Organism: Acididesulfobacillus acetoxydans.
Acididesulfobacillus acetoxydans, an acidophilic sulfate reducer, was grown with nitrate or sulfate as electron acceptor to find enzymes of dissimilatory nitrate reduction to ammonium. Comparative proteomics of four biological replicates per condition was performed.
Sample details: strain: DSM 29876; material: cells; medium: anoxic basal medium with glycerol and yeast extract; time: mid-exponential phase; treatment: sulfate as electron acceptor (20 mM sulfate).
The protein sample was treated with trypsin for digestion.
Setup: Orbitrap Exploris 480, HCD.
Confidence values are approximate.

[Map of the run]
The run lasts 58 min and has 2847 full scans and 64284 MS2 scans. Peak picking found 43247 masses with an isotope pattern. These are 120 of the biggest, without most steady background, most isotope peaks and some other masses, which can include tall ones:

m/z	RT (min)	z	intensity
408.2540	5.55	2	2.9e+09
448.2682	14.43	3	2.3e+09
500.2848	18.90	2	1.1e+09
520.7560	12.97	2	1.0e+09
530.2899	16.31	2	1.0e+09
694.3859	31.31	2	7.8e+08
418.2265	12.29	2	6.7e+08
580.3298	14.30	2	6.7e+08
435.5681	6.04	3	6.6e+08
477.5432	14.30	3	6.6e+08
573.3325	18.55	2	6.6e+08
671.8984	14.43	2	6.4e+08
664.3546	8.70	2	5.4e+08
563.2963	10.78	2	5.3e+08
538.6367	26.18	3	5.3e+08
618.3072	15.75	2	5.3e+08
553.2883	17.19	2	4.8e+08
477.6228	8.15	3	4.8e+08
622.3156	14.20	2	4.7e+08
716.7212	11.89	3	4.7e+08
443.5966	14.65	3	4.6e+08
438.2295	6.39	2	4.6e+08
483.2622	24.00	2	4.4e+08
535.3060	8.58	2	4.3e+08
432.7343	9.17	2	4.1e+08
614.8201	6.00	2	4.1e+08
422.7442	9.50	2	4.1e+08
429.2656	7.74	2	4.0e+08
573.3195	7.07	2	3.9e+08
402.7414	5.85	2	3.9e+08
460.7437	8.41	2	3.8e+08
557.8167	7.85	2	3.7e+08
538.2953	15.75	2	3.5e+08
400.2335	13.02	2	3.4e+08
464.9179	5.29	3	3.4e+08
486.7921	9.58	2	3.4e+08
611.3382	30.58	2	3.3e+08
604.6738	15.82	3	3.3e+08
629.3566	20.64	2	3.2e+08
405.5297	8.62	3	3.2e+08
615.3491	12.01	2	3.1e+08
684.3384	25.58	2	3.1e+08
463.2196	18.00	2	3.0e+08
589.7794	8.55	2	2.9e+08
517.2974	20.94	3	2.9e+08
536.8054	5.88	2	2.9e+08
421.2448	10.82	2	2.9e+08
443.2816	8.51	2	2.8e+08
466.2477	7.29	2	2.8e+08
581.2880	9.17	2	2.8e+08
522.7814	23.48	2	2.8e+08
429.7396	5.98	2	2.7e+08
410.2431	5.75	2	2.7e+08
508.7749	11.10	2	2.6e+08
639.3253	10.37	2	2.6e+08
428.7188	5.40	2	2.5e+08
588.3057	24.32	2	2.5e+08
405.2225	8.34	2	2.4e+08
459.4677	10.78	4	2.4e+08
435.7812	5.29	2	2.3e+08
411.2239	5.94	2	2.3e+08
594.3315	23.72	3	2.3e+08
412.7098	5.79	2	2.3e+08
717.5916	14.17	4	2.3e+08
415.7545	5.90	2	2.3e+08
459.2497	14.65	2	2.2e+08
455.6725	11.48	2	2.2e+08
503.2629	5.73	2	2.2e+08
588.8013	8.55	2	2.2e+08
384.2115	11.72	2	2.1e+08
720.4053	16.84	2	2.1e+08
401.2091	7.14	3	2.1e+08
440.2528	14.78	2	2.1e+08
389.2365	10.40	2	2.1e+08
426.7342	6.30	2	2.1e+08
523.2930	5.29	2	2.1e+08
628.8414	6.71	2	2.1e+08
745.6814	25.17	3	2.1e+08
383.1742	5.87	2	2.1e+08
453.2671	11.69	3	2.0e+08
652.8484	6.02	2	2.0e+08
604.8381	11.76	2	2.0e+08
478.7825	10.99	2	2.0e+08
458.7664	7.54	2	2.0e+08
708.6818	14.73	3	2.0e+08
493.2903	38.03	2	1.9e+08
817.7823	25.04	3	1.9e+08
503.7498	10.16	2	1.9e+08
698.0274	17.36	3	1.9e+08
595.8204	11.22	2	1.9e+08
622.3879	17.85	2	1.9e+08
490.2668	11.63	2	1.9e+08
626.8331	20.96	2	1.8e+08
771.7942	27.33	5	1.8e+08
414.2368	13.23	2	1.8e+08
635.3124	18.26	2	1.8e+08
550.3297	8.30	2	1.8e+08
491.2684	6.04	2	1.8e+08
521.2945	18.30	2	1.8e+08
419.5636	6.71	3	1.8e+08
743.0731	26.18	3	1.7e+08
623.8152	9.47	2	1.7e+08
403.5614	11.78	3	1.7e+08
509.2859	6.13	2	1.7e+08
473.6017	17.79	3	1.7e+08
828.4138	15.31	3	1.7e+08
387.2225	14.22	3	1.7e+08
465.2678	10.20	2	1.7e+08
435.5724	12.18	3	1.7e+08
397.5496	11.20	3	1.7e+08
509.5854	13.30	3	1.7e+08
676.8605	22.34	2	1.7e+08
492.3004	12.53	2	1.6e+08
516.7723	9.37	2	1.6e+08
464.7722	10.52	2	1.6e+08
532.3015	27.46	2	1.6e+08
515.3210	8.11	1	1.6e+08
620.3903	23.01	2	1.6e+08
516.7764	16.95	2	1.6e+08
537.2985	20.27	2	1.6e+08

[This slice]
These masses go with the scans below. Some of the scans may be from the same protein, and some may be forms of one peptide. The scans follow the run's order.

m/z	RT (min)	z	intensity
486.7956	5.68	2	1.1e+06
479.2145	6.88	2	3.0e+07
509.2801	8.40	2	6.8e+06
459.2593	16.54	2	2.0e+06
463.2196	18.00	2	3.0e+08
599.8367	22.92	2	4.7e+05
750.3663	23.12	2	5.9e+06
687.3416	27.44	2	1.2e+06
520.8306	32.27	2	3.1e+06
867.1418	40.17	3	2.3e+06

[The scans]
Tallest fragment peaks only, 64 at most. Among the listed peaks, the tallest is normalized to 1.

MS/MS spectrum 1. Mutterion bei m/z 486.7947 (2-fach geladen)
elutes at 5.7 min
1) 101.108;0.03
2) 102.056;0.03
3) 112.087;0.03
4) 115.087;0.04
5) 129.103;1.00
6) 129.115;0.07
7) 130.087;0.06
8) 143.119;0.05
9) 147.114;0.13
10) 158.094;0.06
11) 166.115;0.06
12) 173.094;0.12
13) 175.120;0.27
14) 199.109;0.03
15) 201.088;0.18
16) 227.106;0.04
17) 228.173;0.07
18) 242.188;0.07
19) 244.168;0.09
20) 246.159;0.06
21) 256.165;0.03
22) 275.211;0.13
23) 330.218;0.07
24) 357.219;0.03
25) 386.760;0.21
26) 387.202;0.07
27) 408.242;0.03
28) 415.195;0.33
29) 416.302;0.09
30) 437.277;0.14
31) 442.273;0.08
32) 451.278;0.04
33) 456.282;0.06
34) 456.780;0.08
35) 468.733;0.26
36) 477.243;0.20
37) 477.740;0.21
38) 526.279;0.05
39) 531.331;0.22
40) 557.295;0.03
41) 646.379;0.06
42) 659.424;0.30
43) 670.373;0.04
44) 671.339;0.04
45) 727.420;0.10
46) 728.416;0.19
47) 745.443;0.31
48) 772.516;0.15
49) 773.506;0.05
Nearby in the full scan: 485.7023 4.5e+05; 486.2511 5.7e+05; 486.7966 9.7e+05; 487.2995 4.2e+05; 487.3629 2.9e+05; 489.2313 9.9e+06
Fragment assignments: 175.12 (y1) | 416.30 (y3) | 531.33 (y4) | 659.42 (y5) | 330.22 (y5(2+)) | 772.52 (y6) | 386.76 (y6(2+)) | 451.28 (y7(2+)) | 201.09 (b2) | 442.27 (b4) | 557.30 (b5) | 670.37 (b6) | 158.09 (y1-NH3) | 173.09 (a2) | 101.11 (Imm-K) | 102.06 (Imm-E) | 112.09 (Imm-R-NH3) | 129.12 (Imm-R)
Candidate: AEIKDLKR
Match confidence: fairly confident
Next best: none found

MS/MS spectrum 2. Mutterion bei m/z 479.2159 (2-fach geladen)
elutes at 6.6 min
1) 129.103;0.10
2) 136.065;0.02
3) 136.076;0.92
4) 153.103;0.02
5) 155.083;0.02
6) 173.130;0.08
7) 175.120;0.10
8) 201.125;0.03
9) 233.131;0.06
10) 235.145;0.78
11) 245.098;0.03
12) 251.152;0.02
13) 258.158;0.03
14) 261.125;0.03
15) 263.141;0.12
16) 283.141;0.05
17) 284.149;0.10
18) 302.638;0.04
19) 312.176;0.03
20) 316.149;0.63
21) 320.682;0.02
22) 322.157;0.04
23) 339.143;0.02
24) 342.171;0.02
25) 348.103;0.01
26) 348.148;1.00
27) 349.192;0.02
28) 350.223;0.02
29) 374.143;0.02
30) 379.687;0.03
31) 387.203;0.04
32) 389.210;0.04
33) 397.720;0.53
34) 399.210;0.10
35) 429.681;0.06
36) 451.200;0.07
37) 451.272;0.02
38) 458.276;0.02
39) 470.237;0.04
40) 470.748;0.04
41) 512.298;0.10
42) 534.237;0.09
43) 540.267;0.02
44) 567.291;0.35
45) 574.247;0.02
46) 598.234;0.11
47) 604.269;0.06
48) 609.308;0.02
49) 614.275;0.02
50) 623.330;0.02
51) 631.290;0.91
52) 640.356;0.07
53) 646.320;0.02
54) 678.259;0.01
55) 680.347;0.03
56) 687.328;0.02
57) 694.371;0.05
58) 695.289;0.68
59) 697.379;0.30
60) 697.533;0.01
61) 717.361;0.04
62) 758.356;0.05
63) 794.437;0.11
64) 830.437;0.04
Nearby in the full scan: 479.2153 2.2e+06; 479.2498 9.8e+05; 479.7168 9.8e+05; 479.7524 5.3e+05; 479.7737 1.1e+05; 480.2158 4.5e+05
Fragment assignments: 175.12 (y1) | 322.16 (y2) | 451.20 (y3) | 598.23 (y4) | 695.29 (y5) | 348.15 (y5(2+)) | 429.68 (y6(2+)) | 263.14 (b2) | 258.16 (y2-CH4SO) | 387.20 (y3-CH4SO) | 534.24 (y4-CH4SO) | 631.29 (y5-CH4SO) | 678.26 (y5-NH3) | 316.15 (y5-CH4SO(2+)) | 339.14 (y5-H2O(2+)) | 235.15 (a2) | 245.10 (int(PM[Oxidation])) | 374.14 (int(PM[Oxidation]E)) | 136.08 (Imm-Y)
Candidate: VYPM[Oxidation]EM[Oxidation]R
Match confidence: confident
Next best: none found
Apparently also in the isolation window: YPGQISHR, charge 2, m/z 479.25; its peaks: 261.13 (b2) | 399.21 (y3) | 512.30 (y4) | 640.36 (y5) | 646.32 (b6) | 697.38 (y6)

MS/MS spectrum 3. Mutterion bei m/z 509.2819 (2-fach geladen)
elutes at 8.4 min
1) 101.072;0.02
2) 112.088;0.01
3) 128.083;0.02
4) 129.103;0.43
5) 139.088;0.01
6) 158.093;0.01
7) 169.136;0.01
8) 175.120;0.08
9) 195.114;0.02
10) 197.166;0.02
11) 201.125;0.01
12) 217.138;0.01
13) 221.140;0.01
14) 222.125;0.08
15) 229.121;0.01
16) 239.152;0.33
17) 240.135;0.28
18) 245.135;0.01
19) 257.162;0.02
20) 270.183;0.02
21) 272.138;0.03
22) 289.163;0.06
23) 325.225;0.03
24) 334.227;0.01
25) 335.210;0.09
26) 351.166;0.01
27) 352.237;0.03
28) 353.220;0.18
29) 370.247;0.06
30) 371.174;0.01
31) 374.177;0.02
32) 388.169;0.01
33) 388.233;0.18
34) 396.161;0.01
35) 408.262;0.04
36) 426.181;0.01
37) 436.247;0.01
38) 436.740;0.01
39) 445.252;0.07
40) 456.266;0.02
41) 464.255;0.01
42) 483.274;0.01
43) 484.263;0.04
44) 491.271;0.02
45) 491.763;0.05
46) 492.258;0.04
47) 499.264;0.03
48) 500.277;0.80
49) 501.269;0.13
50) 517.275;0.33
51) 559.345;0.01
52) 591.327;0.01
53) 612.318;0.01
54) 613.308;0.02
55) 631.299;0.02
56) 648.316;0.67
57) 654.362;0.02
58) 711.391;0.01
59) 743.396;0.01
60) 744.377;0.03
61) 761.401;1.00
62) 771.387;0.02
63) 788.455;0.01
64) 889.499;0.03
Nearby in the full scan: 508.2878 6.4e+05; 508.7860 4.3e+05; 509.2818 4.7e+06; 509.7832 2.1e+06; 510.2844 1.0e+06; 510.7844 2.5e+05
Fragment assignments: 175.12 (y1) | 289.16 (y2) | 388.23 (y3) | 517.28 (y4) | 648.32 (y5) | 761.40 (y6) | 889.50 (y7) | 445.25 (y7(2+)) | 257.16 (b2) | 370.25 (b3) | 158.09 (y1-NH3) | 272.14 (y2-NH3) | 499.26 (y4-H2O) | 743.40 (y6-H2O) | 744.38 (y6-NH3) | 436.25 (y7-H2O(2+)) | 436.74 (y7-NH3(2+)) | 239.15 (b2-H2O) | 240.14 (b2-NH3) | 352.24 (b3-H2O) | 353.22 (b3-NH3) | 483.27 (b4-H2O) | 484.26 (b4-NH3) | 612.32 (b5-H2O) | 613.31 (b5-NH3) | 711.39 (b6-H2O) | 101.07 (a1) | 500.28 (precursor-H2O(2+)) | 201.13 (int(EV-CO)) | 217.14 (int(LM-CO)) | 229.12 (int(EV)) | 245.14 (int(LM)) | 374.18 (int(LME)) | 112.09 (Imm-R-NH3)
Candidate: QKLMEVNR
Match confidence: confident
Next best: none found

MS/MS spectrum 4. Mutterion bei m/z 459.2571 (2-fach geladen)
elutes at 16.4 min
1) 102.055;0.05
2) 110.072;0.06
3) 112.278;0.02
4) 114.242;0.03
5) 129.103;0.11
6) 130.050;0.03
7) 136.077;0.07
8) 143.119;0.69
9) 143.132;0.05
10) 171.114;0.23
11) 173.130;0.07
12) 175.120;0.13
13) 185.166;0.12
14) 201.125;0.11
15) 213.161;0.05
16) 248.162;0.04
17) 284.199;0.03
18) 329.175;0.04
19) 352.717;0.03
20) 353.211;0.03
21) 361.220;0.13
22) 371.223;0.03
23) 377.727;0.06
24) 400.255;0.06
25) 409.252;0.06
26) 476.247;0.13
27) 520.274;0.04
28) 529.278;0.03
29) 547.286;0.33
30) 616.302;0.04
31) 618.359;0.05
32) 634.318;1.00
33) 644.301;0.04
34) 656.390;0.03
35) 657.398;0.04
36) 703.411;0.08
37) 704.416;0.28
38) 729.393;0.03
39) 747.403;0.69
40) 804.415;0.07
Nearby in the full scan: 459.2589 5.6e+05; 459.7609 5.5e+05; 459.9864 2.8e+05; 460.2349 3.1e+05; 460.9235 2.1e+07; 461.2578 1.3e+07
Fragment assignments: 175.12 (y1) | 361.22 (y3) | 476.25 (y4) | 547.29 (y5) | 634.32 (y6) | 747.40 (y7) | 171.11 (b2) | 284.20 (b3) | 529.28 (y5-H2O) | 616.30 (y6-H2O) | 729.39 (y7-H2O) | 143.12 (a2) | 173.13 (int(LS-CO)) | 201.13 (int(LS))
Candidate: GILSADSVR
Match confidence: confident
Next best: none found

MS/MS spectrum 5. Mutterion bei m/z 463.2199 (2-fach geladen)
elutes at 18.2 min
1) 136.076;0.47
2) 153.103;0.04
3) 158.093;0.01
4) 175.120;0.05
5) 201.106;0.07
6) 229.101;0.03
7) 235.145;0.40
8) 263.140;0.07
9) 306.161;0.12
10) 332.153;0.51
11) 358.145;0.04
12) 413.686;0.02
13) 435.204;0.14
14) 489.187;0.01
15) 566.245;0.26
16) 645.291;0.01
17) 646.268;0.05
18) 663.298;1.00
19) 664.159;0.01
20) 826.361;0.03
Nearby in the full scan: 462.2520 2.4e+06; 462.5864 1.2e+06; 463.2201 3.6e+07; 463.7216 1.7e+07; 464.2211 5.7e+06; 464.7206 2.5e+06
Relative to scan 2, the neutral mass is about 31.99 Da lighter. Recurring here: scan 2's b2 and y1. Moved by the same mass, divided by the ion's charge: that scan's y4 to 566.25, y5 to 663.30, y5(2+) to 332.15, y6(2+) to 413.69.
Fragment assignments: 175.12 (y1) | 306.16 (y2) | 435.20 (y3) | 566.25 (y4) | 663.30 (y5) | 332.15 (y5(2+)) | 826.36 (y6) | 413.69 (y6(2+)) | 263.14 (b2) | 158.09 (y1-NH3) | 645.29 (y5-H2O) | 646.27 (y5-NH3) | 235.15 (a2) | 201.11 (int(PM-CO)) | 229.10 (int(PM)) | 358.15 (int(PME)) | 489.19 (int(PMEM)) | 136.08 (Imm-Y)
Candidate: VYPMEMR
Match confidence: confident
Next best: none found

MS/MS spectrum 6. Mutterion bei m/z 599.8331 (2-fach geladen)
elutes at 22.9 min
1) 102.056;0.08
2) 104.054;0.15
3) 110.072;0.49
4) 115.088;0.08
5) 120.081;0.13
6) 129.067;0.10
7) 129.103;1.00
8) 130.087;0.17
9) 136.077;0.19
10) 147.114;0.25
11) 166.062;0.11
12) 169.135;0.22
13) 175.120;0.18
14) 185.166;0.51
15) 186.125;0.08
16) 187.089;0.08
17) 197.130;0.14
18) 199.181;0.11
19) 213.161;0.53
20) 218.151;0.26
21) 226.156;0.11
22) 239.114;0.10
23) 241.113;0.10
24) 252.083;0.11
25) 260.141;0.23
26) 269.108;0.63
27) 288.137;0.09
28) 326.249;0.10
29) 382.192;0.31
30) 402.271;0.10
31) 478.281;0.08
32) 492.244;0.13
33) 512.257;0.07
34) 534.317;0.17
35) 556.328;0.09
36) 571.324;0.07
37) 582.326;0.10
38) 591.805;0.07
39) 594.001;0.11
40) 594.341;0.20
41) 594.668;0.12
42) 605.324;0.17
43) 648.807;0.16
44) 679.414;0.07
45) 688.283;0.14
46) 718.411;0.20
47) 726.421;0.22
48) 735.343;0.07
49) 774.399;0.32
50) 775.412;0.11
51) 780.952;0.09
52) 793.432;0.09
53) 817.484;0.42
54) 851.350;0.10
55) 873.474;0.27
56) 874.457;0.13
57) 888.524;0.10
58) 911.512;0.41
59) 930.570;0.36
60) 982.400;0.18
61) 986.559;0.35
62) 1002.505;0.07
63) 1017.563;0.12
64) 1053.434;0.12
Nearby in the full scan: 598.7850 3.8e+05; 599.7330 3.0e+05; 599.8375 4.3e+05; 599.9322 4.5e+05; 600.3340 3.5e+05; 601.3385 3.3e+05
Fragment assignments: 147.11 (y1) | 492.24 (y6) | 605.32 (y7) | 718.41 (y8) | 817.48 (y9) | 930.57 (y10) | 534.32 (y11(2+)) | 269.11 (b2) | 382.19 (b3) | 594.34 (b5) | 129.10 (y1-H2O) | 130.09 (y1-NH3) | 186.13 (y2-H2O) | 241.11 (a2) | 104.05 (Imm-M) | 110.07 (Imm-H)
Candidate: MHLVLLSGGSGK
Match confidence: fairly confident
Next best: none found

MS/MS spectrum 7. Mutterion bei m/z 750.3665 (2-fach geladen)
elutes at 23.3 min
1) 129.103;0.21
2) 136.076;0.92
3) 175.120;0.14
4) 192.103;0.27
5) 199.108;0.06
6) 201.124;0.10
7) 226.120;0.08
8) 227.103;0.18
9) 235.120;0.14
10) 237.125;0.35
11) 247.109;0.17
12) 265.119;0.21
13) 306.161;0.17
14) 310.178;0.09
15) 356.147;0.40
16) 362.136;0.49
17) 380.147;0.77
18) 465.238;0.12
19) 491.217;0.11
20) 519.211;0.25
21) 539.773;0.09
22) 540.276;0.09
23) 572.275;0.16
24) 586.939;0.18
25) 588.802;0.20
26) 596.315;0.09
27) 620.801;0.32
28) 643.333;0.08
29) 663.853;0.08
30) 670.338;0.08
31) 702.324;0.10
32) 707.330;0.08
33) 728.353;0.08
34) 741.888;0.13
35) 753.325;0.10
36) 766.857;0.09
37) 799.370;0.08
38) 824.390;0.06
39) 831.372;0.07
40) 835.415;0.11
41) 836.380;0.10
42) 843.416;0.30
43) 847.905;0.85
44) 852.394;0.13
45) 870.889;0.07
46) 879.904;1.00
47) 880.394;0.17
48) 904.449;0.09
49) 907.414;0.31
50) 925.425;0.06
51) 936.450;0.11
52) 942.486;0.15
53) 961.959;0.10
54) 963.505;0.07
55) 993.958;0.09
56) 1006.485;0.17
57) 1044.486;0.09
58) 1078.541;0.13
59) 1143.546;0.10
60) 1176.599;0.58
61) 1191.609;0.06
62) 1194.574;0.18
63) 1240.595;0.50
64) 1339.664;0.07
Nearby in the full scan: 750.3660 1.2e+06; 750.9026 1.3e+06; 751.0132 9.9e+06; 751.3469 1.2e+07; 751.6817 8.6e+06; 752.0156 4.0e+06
Fragment assignments: 175.12 (y1) | 306.16 (y2) | 925.43 (y7) | 1194.57 (b10) | 907.41 (y7-H2O) | 136.08 (Imm-Y)
Candidate: TSVMRVYPMEMR
Match confidence: fairly confident
Next best: none found

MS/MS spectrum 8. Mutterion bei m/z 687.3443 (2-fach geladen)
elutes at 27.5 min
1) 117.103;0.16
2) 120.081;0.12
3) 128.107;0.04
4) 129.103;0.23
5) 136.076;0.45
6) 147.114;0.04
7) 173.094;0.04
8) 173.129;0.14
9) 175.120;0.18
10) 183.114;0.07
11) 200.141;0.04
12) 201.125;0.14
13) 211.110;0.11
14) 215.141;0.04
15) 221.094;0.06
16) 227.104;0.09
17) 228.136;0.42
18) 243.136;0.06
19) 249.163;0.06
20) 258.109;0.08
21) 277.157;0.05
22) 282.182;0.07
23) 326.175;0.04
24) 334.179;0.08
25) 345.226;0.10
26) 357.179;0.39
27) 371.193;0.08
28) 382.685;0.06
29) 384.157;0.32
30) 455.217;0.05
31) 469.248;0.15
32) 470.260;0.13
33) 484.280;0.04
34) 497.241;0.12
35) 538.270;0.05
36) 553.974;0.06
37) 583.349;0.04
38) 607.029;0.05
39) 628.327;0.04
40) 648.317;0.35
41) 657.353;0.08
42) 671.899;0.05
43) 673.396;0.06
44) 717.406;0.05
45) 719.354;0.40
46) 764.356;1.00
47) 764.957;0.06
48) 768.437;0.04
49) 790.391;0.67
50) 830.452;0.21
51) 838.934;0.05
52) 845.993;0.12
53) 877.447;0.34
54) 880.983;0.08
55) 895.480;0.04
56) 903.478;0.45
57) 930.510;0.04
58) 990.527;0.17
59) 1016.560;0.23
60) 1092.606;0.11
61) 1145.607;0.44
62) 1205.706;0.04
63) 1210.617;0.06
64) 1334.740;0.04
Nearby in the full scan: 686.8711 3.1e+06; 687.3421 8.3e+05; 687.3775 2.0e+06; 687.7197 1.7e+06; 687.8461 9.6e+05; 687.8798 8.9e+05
Fragment assignments: 175.12 (y1) | 538.27 (y4) | 764.36 (y6) | 382.69 (y6(2+)) | 877.45 (y7) | 990.53 (y8) | 1210.62 (y10) | 221.09 (b2) | 384.16 (b3) | 497.24 (b4) | 469.25 (a4) | 334.18 (int(GYI)) | 136.08 (Imm-Y)
Candidate: YGYIIPEYAER
Match confidence: confident
Next best: none found
Apparently also in the isolation window: VQELLAAGMDVAR, charge 2, m/z 686.87; its peaks: 228.14 (b2) | 345.23 (y3) | 357.18 (b3) | 470.26 (b4) | 583.35 (b5) | 648.32 (y6) | 719.35 (y7) | 790.39 (y8) | 903.48 (y9) | 1016.56 (y10) | 1145.61 (y11)

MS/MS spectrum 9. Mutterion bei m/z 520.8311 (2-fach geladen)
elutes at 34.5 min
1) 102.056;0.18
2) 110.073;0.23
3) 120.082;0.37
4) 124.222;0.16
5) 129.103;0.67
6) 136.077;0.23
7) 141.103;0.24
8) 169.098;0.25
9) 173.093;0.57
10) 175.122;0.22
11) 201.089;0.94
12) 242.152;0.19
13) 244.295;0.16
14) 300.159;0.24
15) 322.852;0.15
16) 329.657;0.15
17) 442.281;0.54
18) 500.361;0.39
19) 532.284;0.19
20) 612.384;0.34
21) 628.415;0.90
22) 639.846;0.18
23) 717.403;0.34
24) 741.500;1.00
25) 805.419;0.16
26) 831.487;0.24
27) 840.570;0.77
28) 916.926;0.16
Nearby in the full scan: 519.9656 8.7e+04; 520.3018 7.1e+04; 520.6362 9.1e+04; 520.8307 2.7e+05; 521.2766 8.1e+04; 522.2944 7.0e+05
Fragment assignments: 175.12 (y1) | 500.36 (y4) | 628.42 (y5) | 741.50 (y6) | 840.57 (y7) | 201.09 (b2) | 300.16 (b3) | 173.09 (a2) | 242.15 (int(LQ)) | 102.06 (Imm-E)
Candidate: AEVLQILVR
Match confidence: confident
Next best: none found

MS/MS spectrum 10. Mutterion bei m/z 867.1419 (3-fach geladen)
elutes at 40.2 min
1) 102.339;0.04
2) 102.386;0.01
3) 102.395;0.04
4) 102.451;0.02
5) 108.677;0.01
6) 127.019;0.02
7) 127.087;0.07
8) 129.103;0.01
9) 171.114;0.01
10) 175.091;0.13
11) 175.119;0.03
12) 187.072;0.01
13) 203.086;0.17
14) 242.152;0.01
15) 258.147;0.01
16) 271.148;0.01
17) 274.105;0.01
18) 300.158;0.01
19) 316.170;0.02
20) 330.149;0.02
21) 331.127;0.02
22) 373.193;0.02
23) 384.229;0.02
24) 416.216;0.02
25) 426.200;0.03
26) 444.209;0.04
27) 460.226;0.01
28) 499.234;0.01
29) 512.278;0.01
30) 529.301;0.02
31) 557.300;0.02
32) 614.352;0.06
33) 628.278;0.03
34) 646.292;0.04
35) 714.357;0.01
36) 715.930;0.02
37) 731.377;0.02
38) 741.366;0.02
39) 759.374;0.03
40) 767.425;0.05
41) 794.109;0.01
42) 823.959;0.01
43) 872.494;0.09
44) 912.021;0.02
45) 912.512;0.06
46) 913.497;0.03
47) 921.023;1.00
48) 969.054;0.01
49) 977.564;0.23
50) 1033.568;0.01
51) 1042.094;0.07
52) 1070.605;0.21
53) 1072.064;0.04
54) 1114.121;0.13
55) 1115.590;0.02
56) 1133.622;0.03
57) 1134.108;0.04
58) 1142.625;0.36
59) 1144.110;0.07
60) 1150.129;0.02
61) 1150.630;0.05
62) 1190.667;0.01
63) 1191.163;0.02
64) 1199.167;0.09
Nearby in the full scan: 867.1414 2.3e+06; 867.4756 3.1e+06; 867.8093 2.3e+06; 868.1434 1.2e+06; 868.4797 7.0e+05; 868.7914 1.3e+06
Fragment assignments: 175.12 (y1) | 715.93 (y12(2+)) | 872.49 (y15(2+)) | 921.02 (y16(2+)) | 977.56 (y17(2+)) | 1042.09 (y18(2+)) | 1070.61 (y19(2+)) | 1114.12 (y20(2+)) | 1142.63 (y21(2+)) | 1199.17 (y22(2+)) | 203.09 (b2) | 316.17 (b3) | 373.19 (b4) | 460.23 (b5) | 646.29 (b7) | 759.37 (b8) | 912.02 (y16-H2O(2+)) | 912.51 (y16-NH3(2+)) | 969.05 (y17-NH3(2+)) | 1033.57 (y18-NH3(2+)) | 1133.62 (y21-H2O(2+)) | 1134.11 (y21-NH3(2+)) | 499.23 (b6-H2O) | 628.28 (b7-H2O) | 741.37 (b8-H2O) | 175.09 (a2) | 731.38 (a8) | 171.11 (int(LG)) | 187.07 (int(GE)) | 242.15 (int(LQ)) | 258.15 (int(LGS)) | 274.11 (int(SGE)) | 300.16 (int(GEL)) | 331.13 (int(GSGE))
Candidate: AMLGSGELPPSEFSRAEVLQILVR
Match confidence: fairly confident
Next best: none found

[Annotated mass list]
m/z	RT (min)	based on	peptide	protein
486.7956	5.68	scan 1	AEIKDLKR	histidine kinase (A0A8S0X5Q2)
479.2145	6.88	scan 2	VYPM[Oxidation]EM[Oxidation]R	sat
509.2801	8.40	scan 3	QKLMEVNR	histidine kinase (A0A8S0X5Q2)
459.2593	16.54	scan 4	GILSADSVR	Mannose-1-phosphate guanylyltransferase (A0A8S0X2X1)
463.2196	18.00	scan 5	VYPMEMR	sat
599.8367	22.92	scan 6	MHLVLLSGGSGK	Mannose-1-phosphate guanylyltransferase (A0A8S0X2X1)
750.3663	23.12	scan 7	TSVMRVYPMEMR	sat
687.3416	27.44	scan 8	YGYIIPEYAER	Mannose-1-phosphate guanylyltransferase (A0A8S0X2X1)
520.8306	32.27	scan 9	AEVLQILVR	sat
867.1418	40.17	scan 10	AMLGSGELPPSEFSRAEVLQILVR	sat

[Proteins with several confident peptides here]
- Scans 1 and 3: 2 peptides of histidine kinase (DEACI_2520, A0A8S0X5Q2). These scans cover residues 67-74 and 212-219 of its 378 residues.
- Scans 2, 5, 7, 9 and 10: 4 peptides of Sulfate adenylyltransferase (sat, A0A8S0WL52). These scans cover residues 256-267 and 361-384 of its 390 residues.
- Scans 4, 6 and 8: 3 peptides of Mannose-1-phosphate guanylyltransferase (DEACI_0186, A0A8S0X2X1). These scans cover residues 13-24, 168-178 and 298-306 of its 477 residues.